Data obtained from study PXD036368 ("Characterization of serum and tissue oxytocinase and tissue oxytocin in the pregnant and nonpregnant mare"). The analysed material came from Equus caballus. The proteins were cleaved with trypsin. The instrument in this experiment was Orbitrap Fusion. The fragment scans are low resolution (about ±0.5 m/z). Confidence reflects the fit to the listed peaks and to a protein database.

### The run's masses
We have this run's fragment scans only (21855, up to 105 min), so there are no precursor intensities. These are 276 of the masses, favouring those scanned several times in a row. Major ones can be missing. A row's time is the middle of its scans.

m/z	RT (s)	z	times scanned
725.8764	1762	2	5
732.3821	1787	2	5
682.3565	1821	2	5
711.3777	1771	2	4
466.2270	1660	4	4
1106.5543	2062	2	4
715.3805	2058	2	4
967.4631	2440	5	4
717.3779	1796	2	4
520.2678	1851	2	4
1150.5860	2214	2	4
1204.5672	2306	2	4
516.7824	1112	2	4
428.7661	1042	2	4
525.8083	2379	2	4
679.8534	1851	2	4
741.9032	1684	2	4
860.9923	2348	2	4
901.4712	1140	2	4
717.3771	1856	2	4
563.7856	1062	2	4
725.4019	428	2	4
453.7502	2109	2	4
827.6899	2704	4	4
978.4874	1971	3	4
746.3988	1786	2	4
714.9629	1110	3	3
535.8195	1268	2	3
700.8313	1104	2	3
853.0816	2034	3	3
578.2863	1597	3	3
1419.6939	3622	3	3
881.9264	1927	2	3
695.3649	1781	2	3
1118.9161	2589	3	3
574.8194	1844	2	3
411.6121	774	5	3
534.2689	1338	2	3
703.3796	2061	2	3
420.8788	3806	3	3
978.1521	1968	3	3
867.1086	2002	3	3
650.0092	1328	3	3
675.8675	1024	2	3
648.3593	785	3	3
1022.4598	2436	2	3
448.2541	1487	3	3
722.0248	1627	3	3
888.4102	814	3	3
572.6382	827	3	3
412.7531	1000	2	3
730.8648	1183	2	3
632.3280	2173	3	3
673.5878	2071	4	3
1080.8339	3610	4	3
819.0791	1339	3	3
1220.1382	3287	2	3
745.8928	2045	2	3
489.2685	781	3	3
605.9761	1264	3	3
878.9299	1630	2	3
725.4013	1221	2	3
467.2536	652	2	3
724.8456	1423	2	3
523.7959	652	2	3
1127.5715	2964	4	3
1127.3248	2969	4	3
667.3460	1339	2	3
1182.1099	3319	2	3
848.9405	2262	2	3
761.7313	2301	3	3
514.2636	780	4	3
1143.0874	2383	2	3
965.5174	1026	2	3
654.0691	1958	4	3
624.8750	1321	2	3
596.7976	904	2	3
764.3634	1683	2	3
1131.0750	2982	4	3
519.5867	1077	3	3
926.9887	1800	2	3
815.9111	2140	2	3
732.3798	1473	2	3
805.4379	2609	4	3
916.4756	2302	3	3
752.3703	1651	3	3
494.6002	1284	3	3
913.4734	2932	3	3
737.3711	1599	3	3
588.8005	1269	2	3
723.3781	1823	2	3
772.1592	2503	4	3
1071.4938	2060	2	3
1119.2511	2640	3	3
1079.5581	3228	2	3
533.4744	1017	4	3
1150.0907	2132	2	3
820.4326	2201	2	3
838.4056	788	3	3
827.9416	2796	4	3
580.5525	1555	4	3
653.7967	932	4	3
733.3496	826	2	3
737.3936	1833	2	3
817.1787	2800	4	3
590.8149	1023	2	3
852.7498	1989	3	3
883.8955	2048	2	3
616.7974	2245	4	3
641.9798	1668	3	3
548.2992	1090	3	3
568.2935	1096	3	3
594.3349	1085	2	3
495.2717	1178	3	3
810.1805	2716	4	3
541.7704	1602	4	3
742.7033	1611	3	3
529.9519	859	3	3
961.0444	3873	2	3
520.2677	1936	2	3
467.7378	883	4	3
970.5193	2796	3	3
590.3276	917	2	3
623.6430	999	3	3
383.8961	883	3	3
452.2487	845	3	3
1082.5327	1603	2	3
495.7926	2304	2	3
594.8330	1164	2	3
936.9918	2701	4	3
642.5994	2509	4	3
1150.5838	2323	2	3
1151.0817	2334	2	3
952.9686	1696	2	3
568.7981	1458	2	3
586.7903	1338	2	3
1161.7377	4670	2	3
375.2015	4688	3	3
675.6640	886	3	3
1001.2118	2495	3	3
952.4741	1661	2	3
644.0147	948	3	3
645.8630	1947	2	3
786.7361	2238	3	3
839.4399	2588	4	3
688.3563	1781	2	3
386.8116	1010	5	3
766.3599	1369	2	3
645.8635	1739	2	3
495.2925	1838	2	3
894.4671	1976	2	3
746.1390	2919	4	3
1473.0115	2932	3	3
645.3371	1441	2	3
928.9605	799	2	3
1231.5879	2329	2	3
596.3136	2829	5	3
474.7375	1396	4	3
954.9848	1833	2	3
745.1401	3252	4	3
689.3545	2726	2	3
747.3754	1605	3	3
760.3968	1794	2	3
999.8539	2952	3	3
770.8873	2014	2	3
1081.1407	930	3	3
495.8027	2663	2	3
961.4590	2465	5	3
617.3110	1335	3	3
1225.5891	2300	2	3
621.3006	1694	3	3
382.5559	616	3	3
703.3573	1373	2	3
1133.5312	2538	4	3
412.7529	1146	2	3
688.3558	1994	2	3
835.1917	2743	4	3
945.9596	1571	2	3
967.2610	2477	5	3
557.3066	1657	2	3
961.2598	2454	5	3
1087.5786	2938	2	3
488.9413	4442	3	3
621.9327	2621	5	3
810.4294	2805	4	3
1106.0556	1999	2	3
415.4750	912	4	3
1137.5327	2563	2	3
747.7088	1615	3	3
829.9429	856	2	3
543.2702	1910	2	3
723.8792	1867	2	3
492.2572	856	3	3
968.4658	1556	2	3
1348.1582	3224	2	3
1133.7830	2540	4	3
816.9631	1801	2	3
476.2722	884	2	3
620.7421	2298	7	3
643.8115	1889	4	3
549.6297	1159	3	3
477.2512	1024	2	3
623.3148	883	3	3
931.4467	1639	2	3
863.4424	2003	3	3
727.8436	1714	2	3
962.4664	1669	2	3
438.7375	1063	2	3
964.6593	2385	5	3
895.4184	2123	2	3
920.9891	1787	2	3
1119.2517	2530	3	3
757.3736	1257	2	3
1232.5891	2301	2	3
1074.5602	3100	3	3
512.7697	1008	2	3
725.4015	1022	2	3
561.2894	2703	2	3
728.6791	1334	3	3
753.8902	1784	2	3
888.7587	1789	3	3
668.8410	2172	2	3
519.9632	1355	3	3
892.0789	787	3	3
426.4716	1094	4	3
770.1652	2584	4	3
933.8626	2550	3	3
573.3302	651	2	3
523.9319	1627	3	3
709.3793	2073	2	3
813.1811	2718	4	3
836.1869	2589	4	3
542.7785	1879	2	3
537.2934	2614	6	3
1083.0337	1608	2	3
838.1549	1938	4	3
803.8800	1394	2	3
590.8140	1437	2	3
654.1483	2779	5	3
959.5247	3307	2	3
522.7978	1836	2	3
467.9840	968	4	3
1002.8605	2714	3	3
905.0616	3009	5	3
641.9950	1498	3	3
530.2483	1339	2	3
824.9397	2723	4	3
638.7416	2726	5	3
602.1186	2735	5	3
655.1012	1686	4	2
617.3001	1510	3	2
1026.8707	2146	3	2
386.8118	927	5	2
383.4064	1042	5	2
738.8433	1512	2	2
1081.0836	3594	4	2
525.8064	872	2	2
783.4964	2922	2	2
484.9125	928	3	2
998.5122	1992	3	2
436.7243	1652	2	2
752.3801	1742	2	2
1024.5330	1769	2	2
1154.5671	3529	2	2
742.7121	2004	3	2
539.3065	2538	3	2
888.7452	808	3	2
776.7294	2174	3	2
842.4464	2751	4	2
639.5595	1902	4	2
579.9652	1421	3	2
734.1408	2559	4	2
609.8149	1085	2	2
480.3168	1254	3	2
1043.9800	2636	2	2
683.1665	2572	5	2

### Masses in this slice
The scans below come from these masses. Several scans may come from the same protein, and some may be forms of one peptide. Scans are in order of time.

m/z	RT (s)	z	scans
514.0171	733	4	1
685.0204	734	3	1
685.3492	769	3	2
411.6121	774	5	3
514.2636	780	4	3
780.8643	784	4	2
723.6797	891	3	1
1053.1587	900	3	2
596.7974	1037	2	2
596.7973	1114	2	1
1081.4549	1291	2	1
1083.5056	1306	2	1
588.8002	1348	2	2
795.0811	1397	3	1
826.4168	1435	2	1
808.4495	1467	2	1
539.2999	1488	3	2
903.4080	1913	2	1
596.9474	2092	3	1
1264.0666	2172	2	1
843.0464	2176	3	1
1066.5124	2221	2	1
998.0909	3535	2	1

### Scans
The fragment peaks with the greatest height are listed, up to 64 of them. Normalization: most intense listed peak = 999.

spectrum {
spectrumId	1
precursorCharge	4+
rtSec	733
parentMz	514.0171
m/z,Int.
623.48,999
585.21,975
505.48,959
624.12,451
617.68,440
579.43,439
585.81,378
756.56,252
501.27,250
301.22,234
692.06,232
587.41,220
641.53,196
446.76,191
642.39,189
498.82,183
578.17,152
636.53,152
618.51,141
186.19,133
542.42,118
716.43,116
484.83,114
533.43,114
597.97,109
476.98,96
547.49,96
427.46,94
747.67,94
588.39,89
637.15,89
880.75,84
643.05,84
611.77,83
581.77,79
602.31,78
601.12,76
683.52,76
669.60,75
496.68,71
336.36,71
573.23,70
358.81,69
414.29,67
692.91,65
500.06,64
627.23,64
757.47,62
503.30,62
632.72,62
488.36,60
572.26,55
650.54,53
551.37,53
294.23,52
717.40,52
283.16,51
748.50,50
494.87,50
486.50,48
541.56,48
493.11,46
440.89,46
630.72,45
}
ID: GKDLKETSEIVHNGNHFK, 99%
Identified fragments:
- b2, 186.19
- b3-H2O, 283.16
- y2, 294.23
- b3, 301.22
- b6++, 336.36
- y7++, 427.46
- b12+++, 446.76
- y8++, 476.98
- b13+++, 484.83
- b9++, 494.87
- y9++, 533.43
- b5, 542.42
- y14+++, 547.49
- b10++, 551.37
- y15+++, 585.21
- y10++, 597.97
- b11++, 601.12
- y5, 602.31
- y16+++, 623.48
- b17+++, 636.53
- y11++, 641.53
- b12++, 669.60
- y12++, 692.06
- y6, 716.43
- y6 M+1, 717.40
- y13++, 756.56
- b16++, 880.75

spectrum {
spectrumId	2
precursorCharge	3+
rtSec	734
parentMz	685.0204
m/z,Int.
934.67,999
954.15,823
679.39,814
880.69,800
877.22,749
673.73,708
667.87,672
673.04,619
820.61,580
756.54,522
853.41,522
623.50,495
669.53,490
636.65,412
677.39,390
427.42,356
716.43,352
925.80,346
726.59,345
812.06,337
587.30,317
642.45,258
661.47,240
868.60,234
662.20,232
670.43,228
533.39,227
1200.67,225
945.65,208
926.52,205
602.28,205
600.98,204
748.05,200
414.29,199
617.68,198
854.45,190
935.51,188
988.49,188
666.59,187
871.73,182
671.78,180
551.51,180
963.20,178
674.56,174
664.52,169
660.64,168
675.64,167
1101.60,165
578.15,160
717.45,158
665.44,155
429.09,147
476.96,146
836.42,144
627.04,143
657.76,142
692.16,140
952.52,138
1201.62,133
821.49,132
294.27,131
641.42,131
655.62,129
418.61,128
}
The same neutral mass as scan 1, in a different charge state and at about the same time. Recurring here: scan 1's y6, y7++, y8++, y9++, y11++, y12++, y13++ and y16+++.
ID: GKDLKETSEIVHNGNHFK, 99%
Identified fragments:
- y2, 294.27
- b4, 414.29
- y7++, 427.42
- y8++, 476.96
- y9++, 533.39
- b10++, 551.51
- b16+++, 587.30
- b11++, 600.98
- y5, 602.28
- y16+++, 623.50
- b17+++, 636.65
- y11++, 641.42
- b12++, 669.53
- precursor-H2O+++, 679.39
- y12++, 692.16
- y6, 716.43
- y6 M+1, 717.45
- b13++, 726.59
- y13++, 756.54
- b15++, 812.06
- y14++, 820.61
- y7-NH3, 836.42
- y7, 853.41
- y7 M+1, 854.45
- y15++, 877.22
- b16++, 880.69
- y16++, 934.67
- y8, 952.52
- b17++, 954.15
- b9, 988.49
- b10, 1101.60
- b11, 1200.67
- b11 M+1, 1201.62

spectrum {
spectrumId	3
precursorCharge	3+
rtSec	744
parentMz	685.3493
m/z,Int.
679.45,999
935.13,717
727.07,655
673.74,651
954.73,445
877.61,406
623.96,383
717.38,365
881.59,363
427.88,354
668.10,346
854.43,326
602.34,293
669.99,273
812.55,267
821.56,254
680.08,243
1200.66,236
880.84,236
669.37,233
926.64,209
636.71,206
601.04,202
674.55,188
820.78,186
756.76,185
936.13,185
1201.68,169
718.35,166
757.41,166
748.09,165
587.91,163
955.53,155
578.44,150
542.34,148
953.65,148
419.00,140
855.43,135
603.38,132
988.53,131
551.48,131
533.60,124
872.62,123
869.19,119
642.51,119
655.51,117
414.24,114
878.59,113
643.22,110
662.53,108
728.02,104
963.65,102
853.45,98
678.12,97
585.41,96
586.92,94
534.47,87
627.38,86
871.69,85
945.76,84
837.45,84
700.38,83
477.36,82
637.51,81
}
Relative to scan 2, the neutral mass is about 0.99 Da heavier. Recurring here: that scan's b11++, b12++, b13++, y5, y7++, y15++, y16++ and y16+++.
ID: GKDLKETSEIVHN[+0.9840]GNHFK, 90% or GKDLKETSEIVHNGN[+0.9840]HFK, 5%
These differ only in where the modification sits.
Identified fragments for the first candidate:
- b4, 414.24
- y7++, 427.88
- b10++, 551.48
- b11++, 601.04
- y5, 602.34
- y5 M+1, 603.38
- y16+++, 623.96
- b12++, 669.37
- precursor-H2O+++, 679.45
- y6-NH3, 700.38
- y6, 717.38
- y6 M+1, 718.35
- b13++, 727.07
- y7, 854.43
- y7 M+1, 855.43
- y15++, 877.61
- y16++, 935.13
- y8, 953.65
- b17++, 954.73
- b9, 988.53
- b11, 1200.66
- b11 M+1, 1201.68

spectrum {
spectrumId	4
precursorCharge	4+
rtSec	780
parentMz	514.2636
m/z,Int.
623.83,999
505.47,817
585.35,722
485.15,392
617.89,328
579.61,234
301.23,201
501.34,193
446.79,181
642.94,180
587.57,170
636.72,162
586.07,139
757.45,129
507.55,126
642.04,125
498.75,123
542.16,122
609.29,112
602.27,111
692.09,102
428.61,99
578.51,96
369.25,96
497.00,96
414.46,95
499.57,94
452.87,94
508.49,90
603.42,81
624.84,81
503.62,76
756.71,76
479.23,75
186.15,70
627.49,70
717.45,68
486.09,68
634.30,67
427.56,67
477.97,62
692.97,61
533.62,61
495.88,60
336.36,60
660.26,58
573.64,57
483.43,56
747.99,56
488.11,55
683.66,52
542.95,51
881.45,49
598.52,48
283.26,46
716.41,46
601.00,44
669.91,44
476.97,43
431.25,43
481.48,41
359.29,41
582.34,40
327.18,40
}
The same neutral mass as scan 3, in a different charge state. Recurring here: scan 3's b11++, y5, y6 and y16+++.
ID: GKDLKETSEIVHN[+0.9840]GNHFK, 70% or GKDLKETSEIVHNGN[+0.9840]HFK, 20%
These differ only in where the modification sits.
Identified fragments for the first candidate:
- b2, 186.15
- b3, 301.23
- y3, 431.25
- b12+++, 446.79
- b13+++, 485.15
- y15+++ or y5-NH3, 585.35
- y10++, 598.52
- b11++, 601.00
- y5, 602.27
- y16+++, 623.83
- y11++, 642.04
- y6, 717.45

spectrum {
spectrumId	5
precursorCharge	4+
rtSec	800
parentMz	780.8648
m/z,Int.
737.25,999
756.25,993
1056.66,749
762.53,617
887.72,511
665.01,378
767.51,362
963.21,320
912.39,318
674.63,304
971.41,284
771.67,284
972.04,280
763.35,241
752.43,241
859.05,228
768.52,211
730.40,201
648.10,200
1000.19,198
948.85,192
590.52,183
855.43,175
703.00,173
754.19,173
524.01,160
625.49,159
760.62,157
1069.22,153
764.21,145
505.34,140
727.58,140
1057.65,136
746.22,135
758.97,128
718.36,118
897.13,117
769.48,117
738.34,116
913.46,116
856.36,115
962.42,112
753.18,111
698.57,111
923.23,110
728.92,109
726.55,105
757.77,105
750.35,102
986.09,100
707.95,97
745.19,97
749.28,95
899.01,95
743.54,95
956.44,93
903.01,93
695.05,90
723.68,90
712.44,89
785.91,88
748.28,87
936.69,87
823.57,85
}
ID: GGP[+15.9949]GERGEVGPP[+15.9949]GPAGFP[+15.9949]GAP[+15.9949]GQNGEP[+15.9949]GAKGER, 35%
Identified fragments:
- b11++, 505.34
- y13++, 665.01
- b15++, 674.63
- b16++, 703.00
- y7, 730.40
- y23+++, 737.25
- b8 or y24+++, 756.25
- b17-H2O++, 767.51
- b9, 855.43
- b9 M+1, 856.36
- y17++, 859.05
- y18++, 887.72
- b20++, 897.13
- b10, 912.39
- b10 M+1, 913.46
- y19++, 923.23
- y20++, 971.41
- y21++, 1000.19
- y22++, 1056.66

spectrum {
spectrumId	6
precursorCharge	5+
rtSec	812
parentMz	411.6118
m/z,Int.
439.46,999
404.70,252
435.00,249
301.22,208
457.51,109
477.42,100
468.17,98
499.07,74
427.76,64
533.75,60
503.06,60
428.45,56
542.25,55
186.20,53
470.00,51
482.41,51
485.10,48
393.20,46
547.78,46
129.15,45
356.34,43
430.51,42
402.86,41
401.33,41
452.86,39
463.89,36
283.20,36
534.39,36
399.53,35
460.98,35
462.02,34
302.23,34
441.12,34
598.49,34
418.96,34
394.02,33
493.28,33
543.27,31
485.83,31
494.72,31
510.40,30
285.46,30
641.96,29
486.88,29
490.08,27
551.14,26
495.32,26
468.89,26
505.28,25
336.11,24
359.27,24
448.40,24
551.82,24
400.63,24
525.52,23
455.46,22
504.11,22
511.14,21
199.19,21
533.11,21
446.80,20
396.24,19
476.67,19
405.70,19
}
Compared with scan 1, this peptide measures about 0.98 Da heavier. Recurring here: that scan's b2, b3 and y8++.
ID: GKDLKETSEIVHN[+0.9840]GNHFK, 60% or GKDLKETSEIVHNGN[+0.9840]HFK, 25%
These differ only in where the modification sits.
Identified fragments for the first candidate:
- b2, 186.20
- b3, 301.22
- y8++, 477.42

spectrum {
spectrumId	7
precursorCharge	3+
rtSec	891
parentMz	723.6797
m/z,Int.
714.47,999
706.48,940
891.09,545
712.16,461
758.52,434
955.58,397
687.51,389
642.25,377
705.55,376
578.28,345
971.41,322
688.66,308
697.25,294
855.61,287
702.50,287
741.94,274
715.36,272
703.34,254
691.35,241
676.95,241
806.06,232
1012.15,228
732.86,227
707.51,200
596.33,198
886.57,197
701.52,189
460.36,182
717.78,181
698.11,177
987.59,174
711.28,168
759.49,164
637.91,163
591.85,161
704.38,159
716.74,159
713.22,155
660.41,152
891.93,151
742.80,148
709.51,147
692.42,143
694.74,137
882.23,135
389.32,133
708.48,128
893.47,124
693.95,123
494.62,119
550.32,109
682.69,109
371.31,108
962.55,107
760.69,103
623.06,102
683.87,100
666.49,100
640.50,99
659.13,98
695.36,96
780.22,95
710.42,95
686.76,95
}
ID: VEAAHQEQC[+57.0215]ETQAQVAELK, 99%
Identified fragments:
- b4 or y3-H2O, 371.31
- y3, 389.32
- y4, 460.36
- y9++, 494.62
- b10++, 591.85
- b11++, 642.25
- y6, 687.51
- b12++, 706.48
- precursor-H2O+++, 717.78
- b13++, 741.94
- y7, 758.52
- y7 M+1, 759.49
- b14++, 806.06
- b15++, 855.61
- y8, 886.57
- b16++, 891.09
- b8, 893.47
- b17++, 955.58
- y17++, 971.41
- y9, 987.59
- b18++, 1012.15

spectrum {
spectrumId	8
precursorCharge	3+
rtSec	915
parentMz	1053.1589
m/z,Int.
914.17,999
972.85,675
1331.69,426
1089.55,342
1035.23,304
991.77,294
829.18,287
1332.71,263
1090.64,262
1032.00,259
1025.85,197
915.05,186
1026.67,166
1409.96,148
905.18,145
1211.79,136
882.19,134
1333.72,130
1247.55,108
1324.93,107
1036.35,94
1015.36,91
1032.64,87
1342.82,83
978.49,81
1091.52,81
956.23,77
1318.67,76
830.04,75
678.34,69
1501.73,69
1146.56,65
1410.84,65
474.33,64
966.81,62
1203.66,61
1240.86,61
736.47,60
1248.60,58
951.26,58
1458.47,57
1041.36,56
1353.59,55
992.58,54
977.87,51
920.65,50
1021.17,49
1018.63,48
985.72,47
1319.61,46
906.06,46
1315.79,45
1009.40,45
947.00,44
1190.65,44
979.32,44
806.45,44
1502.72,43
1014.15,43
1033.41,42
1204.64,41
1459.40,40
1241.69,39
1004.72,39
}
ID: GGAGPP[+15.9949]GPEGGKGPAGAP[+15.9949]GPP[+15.9949]GAAGTP[+15.9949]GLQGM[+15.9949]P[+15.9949]GER, 55% or GGAGPPGP[+15.9949]EGGKGPAGAP[+15.9949]GPP[+15.9949]GAAGTP[+15.9949]GLQGM[+15.9949]P[+15.9949]GER, 10%
These differ only in where the modification sits.
Identified fragments for the first candidate:
- y4, 474.33
- y6, 678.34
- b9, 736.47
- y7, 806.45
- y17++, 829.18
- y19-H2O++, 905.18
- y19++, 914.17
- b23++, 920.65
- b24-H2O++, 947.00
- y32+++, 972.85
- y21++, 977.87
- b12, 978.49
- b12 M+1, 979.32
- y33+++, 991.77
- y34+++, 1015.36
- b26++, 1035.23
- y10, 1089.55
- y11, 1190.65
- b15, 1203.66
- b15 M+1, 1204.64
- y27++, 1211.79
- y12, 1247.55
- y12 M+1, 1248.60
- y13, 1318.67
- y13 M+1, 1319.61
- y29++, 1324.93
- b17, 1331.69
- b17 M+1, 1332.71
- b32++, 1342.82
- y31++, 1409.96
- b19, 1501.73
- b19 M+1, 1502.72

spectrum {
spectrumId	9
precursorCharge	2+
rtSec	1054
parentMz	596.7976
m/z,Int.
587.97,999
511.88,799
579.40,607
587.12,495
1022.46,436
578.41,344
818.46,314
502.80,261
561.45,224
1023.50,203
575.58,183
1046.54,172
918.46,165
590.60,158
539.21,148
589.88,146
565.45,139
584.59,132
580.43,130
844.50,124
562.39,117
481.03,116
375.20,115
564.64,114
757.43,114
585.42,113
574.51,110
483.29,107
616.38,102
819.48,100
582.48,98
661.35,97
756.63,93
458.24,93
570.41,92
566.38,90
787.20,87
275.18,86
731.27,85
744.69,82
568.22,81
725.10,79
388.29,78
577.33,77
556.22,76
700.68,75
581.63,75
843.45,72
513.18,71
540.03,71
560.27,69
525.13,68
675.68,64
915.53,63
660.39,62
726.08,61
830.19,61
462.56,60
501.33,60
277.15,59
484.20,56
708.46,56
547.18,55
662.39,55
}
ID: AVGM[+15.9949]SDDLIQK, 99%
Identified fragments:
- y2, 275.18
- b4, 375.20
- y3, 388.29
- y8++ or y4-H2O, 483.29
- y4, 501.33
- y9++, 511.88
- b6-NH3, 560.27
- y10++, 561.45
- b6, 577.33
- precursor-H2O++, 587.97
- y5, 616.38
- y7, 818.46
- y7 M+1, 819.48
- b9, 918.46
- y9, 1022.46
- y9 M+1, 1023.50
- b10, 1046.54

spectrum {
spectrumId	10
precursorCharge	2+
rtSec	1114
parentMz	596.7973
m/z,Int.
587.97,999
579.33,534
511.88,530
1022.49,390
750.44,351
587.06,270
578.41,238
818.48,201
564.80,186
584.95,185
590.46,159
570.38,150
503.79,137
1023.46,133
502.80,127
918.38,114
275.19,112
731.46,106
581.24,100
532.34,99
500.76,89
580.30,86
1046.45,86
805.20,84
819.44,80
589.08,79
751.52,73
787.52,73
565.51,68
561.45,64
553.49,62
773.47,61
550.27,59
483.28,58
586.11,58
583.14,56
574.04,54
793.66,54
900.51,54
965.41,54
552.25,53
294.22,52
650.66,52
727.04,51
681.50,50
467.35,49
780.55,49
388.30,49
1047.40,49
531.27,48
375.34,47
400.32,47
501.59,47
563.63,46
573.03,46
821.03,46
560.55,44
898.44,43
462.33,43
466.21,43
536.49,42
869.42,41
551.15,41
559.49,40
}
Same precursor as scan 9. Recurring here: that scan's b9, b10, y2, y3, y7, y9 and y9++.
ID: AVGM[+15.9949]SDDLIQK, 99%
Identified fragments:
- y2, 275.19
- y3, 388.30
- b5, 462.33
- y9-H2O++, 502.80
- y9++, 511.88
- precursor-H2O++, 587.97
- y6, 731.46
- b8, 805.20
- y7, 818.48
- y7 M+1, 819.44
- b9-H2O, 900.51
- b9, 918.38
- y8, 965.41
- y9, 1022.49
- y9 M+1, 1023.46
- b10, 1046.45
- b10 M+1, 1047.40

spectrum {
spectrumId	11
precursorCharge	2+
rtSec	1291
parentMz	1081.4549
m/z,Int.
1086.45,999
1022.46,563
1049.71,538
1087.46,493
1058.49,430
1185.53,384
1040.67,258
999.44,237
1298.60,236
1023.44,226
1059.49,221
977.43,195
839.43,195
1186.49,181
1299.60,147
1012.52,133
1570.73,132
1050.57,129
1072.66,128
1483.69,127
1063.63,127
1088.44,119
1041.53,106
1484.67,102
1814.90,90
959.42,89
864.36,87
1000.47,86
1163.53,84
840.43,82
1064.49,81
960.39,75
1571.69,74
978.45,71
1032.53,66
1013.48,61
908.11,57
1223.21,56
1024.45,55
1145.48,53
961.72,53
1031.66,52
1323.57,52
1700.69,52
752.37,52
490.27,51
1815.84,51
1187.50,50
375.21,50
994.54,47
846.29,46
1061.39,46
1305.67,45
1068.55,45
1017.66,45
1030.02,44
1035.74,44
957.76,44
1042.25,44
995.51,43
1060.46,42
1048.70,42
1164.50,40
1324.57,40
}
ID: M[+15.9949]TVDESGQLVSC[+57.0215]SM[+15.9949]DDTVR, 99%
Identified fragments:
- y3, 375.21
- y4, 490.27
- y6, 752.37
- y7, 839.43
- y7 M+1, 840.43
- b8-H2O, 846.29
- b8, 864.36
- y16++, 908.11
- b9-H2O, 959.42
- b9, 977.43
- b9 M+1, 978.45
- y8, 999.44
- y8 M+1, 1000.47
- b10-H2O, 1058.49
- y9-H2O, 1068.55
- precursor-H2O++, 1072.66
- y9, 1086.45
- y9 M+1, 1087.46
- b11-H2O, 1145.48
- b11, 1163.53
- b11 M+1, 1164.50
- y10, 1185.53
- y10 M+1, 1186.49
- y11, 1298.60
- y11 M+1, 1299.60
- b12-H2O, 1305.67
- b12, 1323.57
- b12 M+1, 1324.57
- y13, 1483.69
- y13 M+1, 1484.67
- y14, 1570.73
- y14 M+1, 1571.69
- y16, 1814.90
- y16 M+1, 1815.84

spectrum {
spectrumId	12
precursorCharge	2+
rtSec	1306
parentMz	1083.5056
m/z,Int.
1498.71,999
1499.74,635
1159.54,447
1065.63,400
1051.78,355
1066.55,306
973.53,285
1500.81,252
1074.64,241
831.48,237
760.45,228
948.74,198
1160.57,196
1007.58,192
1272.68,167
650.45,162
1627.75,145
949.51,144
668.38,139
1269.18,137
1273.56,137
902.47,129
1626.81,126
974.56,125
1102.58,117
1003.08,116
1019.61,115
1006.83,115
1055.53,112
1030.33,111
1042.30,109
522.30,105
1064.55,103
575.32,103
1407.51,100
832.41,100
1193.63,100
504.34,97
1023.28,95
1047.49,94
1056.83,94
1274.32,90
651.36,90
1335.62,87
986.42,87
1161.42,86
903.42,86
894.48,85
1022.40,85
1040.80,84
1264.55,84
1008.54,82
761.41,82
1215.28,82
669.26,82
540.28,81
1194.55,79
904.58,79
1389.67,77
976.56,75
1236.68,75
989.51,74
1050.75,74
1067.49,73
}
ID: GPGAAGEQPELGEAAAGGAAEEAR, 99%
Identified fragments:
- y4, 504.34
- b7-H2O, 522.30
- b7, 540.28
- y5, 575.32
- b8-H2O, 650.45
- b8, 668.38
- y8, 760.45
- y8 M+1, 761.41
- y9, 831.48
- y9 M+1, 832.41
- b10, 894.48
- y10, 902.47
- y10 M+1, 903.42
- y11, 973.53
- y11 M+1, 974.56
- b11-H2O, 989.51
- b11, 1007.58
- b11 M+1, 1008.54
- b12-NH3, 1047.49
- b12, 1064.55
- precursor-H2O++, 1074.64
- y12, 1102.58
- y13, 1159.54
- y13 M+1, 1160.57
- b13, 1193.63
- b13 M+1, 1194.55
- a14, 1236.68
- b14, 1264.55
- y14, 1272.68
- y14 M+1, 1273.56
- b15, 1335.62
- b16-NH3, 1389.67
- y16, 1498.71
- y16 M+1, 1499.74
- y17, 1626.81
- y17 M+1, 1627.75

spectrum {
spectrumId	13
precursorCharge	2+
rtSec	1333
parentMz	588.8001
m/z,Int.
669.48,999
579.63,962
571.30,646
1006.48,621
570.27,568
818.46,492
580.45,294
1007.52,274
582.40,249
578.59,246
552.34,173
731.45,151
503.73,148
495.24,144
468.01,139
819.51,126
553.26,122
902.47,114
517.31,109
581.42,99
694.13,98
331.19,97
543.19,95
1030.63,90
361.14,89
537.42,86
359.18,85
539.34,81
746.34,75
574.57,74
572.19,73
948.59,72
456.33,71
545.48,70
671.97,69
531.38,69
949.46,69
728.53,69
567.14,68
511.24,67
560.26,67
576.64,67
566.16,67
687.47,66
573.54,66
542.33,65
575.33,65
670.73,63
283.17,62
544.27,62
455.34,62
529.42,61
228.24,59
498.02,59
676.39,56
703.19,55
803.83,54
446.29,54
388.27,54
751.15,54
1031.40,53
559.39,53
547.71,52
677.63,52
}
Relative to scan 10, this peptide measures about 15.99 Da lighter. The peaks in common include that scan's y3, y6 and y7. Moved by the same mass, divided by the ion's charge: that scan's b5 to 446.29, b9 to 902.47, b10 to 1030.63, y9 to 1006.48, y9++ to 503.73.
ID: AVGMSDDLIQK, 99%
Identified fragments:
- b3, 228.24
- a4, 331.19
- b4, 359.18
- y3, 388.27
- b5, 446.29
- y9++, 503.73
- b6-H2O, 543.19
- precursor-H2O++, 579.63
- b7, 676.39
- y6, 731.45
- y7, 818.46
- y7 M+1, 819.51
- b9, 902.47
- y9, 1006.48
- y9 M+1, 1007.52
- b10, 1030.63

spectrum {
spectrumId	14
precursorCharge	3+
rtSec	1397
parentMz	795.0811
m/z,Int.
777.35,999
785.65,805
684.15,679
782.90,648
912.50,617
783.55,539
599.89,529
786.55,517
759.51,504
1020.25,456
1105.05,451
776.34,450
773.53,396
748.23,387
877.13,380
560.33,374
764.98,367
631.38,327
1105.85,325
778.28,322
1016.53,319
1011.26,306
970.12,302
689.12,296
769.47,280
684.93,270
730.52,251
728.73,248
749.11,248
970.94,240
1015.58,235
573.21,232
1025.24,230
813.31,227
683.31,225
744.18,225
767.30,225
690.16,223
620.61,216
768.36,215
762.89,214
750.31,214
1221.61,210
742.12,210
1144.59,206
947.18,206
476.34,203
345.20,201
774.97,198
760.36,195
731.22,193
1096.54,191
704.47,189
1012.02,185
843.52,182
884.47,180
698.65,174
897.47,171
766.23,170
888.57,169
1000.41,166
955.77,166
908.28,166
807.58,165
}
ID: KEQAQLAQTLQQQEQASQGLR, 99%
Identified fragments:
- y3, 345.20
- y5, 560.33
- b11++, 620.61
- y6, 631.38
- y13++, 744.18
- b13++, 748.23
- y7, 759.51
- y7 M+1, 760.36
- b7, 769.47
- y15++, 843.52
- b15++, 877.13
- y8, 888.57
- b8, 897.47
- b16++, 912.50
- b17-H2O++, 947.18
- y9, 1016.53
- b18++, 1020.25
- b20++, 1105.05
- y10, 1144.59

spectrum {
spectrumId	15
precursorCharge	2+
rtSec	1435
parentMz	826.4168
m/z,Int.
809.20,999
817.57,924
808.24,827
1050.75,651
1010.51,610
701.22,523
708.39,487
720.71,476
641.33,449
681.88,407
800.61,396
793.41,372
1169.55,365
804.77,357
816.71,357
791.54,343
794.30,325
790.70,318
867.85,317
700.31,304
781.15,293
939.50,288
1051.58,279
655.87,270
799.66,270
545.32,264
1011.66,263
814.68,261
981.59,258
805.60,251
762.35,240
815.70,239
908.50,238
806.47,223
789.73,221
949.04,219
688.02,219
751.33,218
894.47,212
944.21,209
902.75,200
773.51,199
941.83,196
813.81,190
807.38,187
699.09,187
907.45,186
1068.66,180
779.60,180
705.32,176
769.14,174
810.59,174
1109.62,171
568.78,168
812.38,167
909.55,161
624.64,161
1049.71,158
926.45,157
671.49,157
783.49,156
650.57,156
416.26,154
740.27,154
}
ID: ELVNSQSSVYEIQR, 99%
Identified fragments:
- y3, 416.26
- y4, 545.32
- y11++, 655.87
- b6, 671.49
- y12++, 705.32
- y5, 708.39
- b7-H2O, 740.27
- precursor-H2O++, 817.57
- y7, 894.47
- b9-H2O, 926.45
- y8, 981.59
- y9, 1109.62

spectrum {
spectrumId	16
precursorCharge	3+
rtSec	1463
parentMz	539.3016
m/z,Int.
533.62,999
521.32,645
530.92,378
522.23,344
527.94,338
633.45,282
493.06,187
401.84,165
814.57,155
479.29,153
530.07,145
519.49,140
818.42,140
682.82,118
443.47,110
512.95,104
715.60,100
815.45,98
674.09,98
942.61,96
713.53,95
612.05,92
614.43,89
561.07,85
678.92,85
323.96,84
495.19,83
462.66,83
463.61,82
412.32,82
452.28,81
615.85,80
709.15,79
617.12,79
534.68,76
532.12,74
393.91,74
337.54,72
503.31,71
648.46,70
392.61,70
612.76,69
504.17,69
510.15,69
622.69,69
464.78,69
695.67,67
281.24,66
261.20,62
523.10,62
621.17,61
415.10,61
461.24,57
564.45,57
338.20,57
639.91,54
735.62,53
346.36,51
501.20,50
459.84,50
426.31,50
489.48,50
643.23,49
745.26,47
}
ID: DHGHNLQTVQLLIK, 99%
Identified fragments:
- b5++, 281.24
- b7++, 401.84
- b8++, 452.28
- y9-H2O++, 519.49
- precursor-H2O+++, 533.62
- y5, 614.43
- b12++, 678.92
- y12++, 682.82
- y6, 713.53
- b13++, 735.62
- y7, 814.57
- y7 M+1, 815.45
- y8, 942.61

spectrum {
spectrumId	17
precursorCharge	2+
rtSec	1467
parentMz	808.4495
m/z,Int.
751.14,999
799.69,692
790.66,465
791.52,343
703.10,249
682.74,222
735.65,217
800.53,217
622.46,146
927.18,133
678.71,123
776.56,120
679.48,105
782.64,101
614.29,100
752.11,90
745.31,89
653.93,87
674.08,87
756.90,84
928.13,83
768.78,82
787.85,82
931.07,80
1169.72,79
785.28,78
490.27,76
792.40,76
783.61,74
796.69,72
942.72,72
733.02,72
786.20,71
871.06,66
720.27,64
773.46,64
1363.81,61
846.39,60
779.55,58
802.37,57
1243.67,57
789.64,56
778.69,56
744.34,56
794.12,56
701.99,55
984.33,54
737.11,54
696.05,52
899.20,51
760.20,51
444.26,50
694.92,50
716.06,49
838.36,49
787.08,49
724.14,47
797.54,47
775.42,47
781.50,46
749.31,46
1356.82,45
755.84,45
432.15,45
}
The same neutral mass as scan 16, in a different charge state and at about the same time. Shared peaks include scan 16's b12++, y5 and y12++.
ID: DHGHNLQTVQLLIK, 99%
Identified fragments:
- y5, 614.29
- b11++, 622.46
- y11++, 653.93
- b6, 674.08
- b12++, 678.71
- y12++, 682.74
- y13++, 751.14
- b7-NH3, 785.28
- precursor-H2O++, 799.69
- b7, 802.37
- b9-H2O, 984.33
- y10, 1169.72
- b11, 1243.67
- y12, 1363.81

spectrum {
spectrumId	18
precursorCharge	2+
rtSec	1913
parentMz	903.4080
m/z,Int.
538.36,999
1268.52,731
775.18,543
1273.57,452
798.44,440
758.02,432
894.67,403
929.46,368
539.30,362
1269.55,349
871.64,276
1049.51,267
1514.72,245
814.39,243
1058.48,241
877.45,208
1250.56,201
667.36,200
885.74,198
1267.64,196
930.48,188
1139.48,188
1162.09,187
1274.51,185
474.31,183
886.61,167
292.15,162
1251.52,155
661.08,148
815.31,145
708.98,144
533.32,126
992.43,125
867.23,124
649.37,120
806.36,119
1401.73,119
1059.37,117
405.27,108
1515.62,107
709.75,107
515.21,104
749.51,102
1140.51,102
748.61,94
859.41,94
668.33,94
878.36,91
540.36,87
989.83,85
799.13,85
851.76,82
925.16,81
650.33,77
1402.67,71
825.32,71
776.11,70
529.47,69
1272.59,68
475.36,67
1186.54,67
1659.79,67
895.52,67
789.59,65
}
ID: YQLQSQEN[+0.9840]FEPFM[+15.9949]K, 80% or YQLQSQEN[+0.9840]FEP[+15.9949]FMK, 15%
These differ only in where the modification sits.
Identified fragments for the first candidate:
- b2, 292.15
- b3, 405.27
- b4-H2O, 515.21
- b4, 533.32
- y4, 538.36
- y4 M+1, 539.30
- y5-H2O, 649.37
- y5, 667.36
- y5 M+1, 668.33
- y12++, 758.02
- y6, 814.39
- y6 M+1, 815.31
- b7-H2O, 859.41
- b7, 877.45
- b7 M+1, 878.36
- precursor-H2O++, 894.67
- y7, 929.46
- y7 M+1, 930.48
- b8, 992.43
- y8, 1058.48
- y8 M+1, 1059.37
- b9, 1139.48
- b9 M+1, 1140.51
- y9, 1186.54
- b10-H2O, 1250.56
- b10, 1268.52
- b10 M+1, 1269.55
- y10, 1273.57
- y10 M+1, 1274.51
- y11, 1401.73
- y11 M+1, 1402.67
- y12, 1514.72
- y12 M+1, 1515.62
- b13, 1659.79

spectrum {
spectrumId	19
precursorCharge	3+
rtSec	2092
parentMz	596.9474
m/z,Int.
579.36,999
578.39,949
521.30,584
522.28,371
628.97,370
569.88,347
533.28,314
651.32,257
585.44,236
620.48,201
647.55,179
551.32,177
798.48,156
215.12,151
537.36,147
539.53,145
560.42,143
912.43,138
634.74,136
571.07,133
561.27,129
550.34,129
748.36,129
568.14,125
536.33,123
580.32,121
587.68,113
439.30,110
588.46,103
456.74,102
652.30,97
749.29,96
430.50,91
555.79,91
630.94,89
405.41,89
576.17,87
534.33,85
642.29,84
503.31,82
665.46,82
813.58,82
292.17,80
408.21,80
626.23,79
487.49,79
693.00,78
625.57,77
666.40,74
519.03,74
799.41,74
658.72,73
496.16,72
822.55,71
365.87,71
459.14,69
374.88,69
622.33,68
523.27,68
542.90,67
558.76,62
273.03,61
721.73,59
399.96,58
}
ID: YQLQSQENFEPFMK, 99%
Identified fragments:
- b2, 292.17
- y3-NH3, 408.21
- b7++, 439.30
- y7++, 456.74
- b8++, 496.16
- y8++, 521.30
- y4, 522.28
- y4 M+1, 523.27
- b4, 533.28
- b4 M+1, 534.33
- b9++, 569.88
- y9++, 585.44
- y10++, 628.97
- b10++, 634.74
- y5, 651.32
- y5 M+1, 652.30
- y11++, 693.00
- b6, 748.36
- y6, 798.48
- y6 M+1, 799.41
- y13++, 813.58
- y7, 912.43

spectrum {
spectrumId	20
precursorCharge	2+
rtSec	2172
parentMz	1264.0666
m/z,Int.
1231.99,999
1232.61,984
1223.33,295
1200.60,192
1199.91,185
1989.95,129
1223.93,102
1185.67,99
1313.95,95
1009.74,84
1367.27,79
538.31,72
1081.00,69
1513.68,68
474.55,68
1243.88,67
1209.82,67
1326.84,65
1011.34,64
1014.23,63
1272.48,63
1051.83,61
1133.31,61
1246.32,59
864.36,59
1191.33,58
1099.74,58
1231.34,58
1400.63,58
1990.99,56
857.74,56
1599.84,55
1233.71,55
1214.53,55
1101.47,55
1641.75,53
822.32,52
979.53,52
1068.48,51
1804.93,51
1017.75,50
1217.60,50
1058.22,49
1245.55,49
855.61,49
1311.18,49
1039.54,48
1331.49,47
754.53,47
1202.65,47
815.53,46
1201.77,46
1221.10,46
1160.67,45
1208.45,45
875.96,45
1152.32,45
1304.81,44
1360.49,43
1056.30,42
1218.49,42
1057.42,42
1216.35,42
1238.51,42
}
ID: [+42.0106]-M[+15.9949]NFSGKYQLQSQENFEPFM[+15.9949]K, 90%
Identified fragments:
- y9, 1185.67
- b10-NH3, 1238.51
- y10, 1272.48
- y11, 1400.63
- y12, 1513.68
- b13, 1599.84
- y13, 1641.75
- y14, 1804.93
- y16 or b16, 1989.95

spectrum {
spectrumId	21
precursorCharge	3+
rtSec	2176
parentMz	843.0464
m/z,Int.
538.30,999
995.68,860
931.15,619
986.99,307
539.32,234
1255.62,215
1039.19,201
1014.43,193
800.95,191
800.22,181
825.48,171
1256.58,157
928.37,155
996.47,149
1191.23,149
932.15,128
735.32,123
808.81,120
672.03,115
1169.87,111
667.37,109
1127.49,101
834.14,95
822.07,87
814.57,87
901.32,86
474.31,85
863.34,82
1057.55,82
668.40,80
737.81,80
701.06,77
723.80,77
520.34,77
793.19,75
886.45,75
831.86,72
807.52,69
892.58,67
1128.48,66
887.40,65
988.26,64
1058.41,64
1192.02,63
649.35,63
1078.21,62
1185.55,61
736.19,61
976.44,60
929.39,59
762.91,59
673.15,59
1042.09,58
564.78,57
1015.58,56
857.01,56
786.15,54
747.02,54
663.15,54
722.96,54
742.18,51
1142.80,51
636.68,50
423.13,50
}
ID: [+42.0106]-M[+15.9949]NFSGKYQLQSQENFEPFM[+15.9949]K, 98%
Identified fragments:
- y4, 538.30
- y4 M+1, 539.32
- y5-H2O, 649.35
- y5, 667.37
- b11++, 672.03
- y11++, 701.06
- b13++, 800.22
- b7, 886.45
- y7, 928.37
- y7 M+1, 929.39
- b15++, 931.15
- y16++ or b16++, 995.68
- b8, 1014.43
- b8 M+1, 1015.58
- y17++, 1039.19
- y8, 1057.55
- y8 M+1, 1058.41
- b9, 1127.49
- b9 M+1, 1128.48
- y19++, 1169.87
- y9, 1185.55
- b19++, 1191.23
- b10, 1255.62
- b10 M+1, 1256.58

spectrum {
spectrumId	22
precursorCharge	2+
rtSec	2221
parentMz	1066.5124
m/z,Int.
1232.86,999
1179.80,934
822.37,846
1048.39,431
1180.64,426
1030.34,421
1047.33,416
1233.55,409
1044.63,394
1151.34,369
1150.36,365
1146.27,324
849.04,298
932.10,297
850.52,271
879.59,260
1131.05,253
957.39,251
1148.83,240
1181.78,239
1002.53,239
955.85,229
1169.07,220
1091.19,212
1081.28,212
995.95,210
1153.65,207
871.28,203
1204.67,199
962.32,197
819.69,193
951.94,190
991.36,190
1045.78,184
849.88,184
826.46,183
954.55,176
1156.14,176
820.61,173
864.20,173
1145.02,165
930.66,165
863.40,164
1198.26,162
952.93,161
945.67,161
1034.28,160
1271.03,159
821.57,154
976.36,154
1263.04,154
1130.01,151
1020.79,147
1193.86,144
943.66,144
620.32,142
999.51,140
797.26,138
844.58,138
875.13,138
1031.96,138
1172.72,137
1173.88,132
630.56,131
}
ID: unassigned

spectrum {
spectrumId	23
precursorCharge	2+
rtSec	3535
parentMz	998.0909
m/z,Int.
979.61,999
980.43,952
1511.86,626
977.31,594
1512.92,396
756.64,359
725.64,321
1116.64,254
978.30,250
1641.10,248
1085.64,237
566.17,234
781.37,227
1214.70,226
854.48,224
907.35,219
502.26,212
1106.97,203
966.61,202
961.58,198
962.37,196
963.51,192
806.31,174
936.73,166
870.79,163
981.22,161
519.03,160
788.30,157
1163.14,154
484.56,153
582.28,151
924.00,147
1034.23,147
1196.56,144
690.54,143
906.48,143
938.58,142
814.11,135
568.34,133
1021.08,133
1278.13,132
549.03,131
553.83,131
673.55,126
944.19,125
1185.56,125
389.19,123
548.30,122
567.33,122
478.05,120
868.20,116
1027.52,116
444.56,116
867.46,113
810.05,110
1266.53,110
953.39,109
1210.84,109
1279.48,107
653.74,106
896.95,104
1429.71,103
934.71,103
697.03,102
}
ID: ALAVEPSLTTQVLGLLLEK, 99%
Identified fragments:
- y3, 389.19
- y4, 502.26
- y14++, 756.64
- b8, 781.37
- a9, 854.48
- y11, 1214.70
- y14, 1511.86
- y14 M+1, 1512.92

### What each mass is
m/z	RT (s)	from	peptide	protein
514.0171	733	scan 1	GKDLKETSEIVHNGNHFK	FABP1
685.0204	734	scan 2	GKDLKETSEIVHNGNHFK	FABP1
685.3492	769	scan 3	GKDLKETSEIVHN[+0.9840]GNHFK (site uncertain)	FABP1
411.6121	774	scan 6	GKDLKETSEIVHN[+0.9840]GNHFK (site uncertain)	FABP1
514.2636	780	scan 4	GKDLKETSEIVHN[+0.9840]GNHFK (site uncertain)	FABP1
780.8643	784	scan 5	GGP[+15.9949]GERGEVGPP[+15.9949]GPAGFP[+15.9949]GAP[+15.9949]GQNGEP[+15.9949]GAKGER (only a guess)	COL3A1, if the peptide is right
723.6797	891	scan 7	VEAAHQEQC[+57.0215]ETQAQVAELK	NUMA1
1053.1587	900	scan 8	GGAGPP[+15.9949]GPEGGKGPAGAP[+15.9949]GPP[+15.9949]GAAGTP[+15.9949]GLQGM[+15.9949]P[+15.9949]GER (uncertain)	COL3A1, if the peptide is right
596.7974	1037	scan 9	AVGM[+15.9949]SDDLIQK	FABP1
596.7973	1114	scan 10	AVGM[+15.9949]SDDLIQK	FABP1
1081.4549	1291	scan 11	M[+15.9949]TVDESGQLVSC[+57.0215]SM[+15.9949]DDTVR	WDR1
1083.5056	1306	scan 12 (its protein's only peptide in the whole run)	GPGAAGEQPELGEAAAGGAAEEAR	ACBD3 (rests on one peptide)
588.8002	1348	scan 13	AVGMSDDLIQK	FABP1
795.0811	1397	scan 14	KEQAQLAQTLQQQEQASQGLR	NUMA1
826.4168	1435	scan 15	ELVNSQSSVYEIQR	MROH1
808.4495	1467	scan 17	DHGHNLQTVQLLIK	SPTBN1
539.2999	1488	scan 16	DHGHNLQTVQLLIK	SPTBN1
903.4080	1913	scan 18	YQLQSQEN[+0.9840]FEPFM[+15.9949]K (site uncertain)	FABP1
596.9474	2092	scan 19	YQLQSQENFEPFMK	FABP1
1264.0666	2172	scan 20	[+42.0106]-M[+15.9949]NFSGKYQLQSQENFEPFM[+15.9949]K	FABP1
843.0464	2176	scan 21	[+42.0106]-M[+15.9949]NFSGKYQLQSQENFEPFM[+15.9949]K	FABP1
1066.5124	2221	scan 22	no label	-
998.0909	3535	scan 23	ALAVEPSLTTQVLGLLLEK	MROH1

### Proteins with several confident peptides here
- Scans 1, 2, 3, 4, 6, 9, 10, 13, 18, 19, 20 and 21: 4 peptides of Fatty acid-binding protein, liver (FABP1, F6UL59). These scans cover residues 1-49 of its 126 residues.
- Scans 7 and 14: 2 peptides of Nuclear mitotic apparatus protein 1 (NUMA1, A0A9L0S6T0). These scans cover residues 529-549 and 658-676 of its 2161 residues.
- Scans 15 and 23: 2 peptides of Maestro heat like repeat family member 1 (MROH1, A0A9L0QY36). These scans cover residues 1149-1167 and 1324-1337 of its 1654 residues.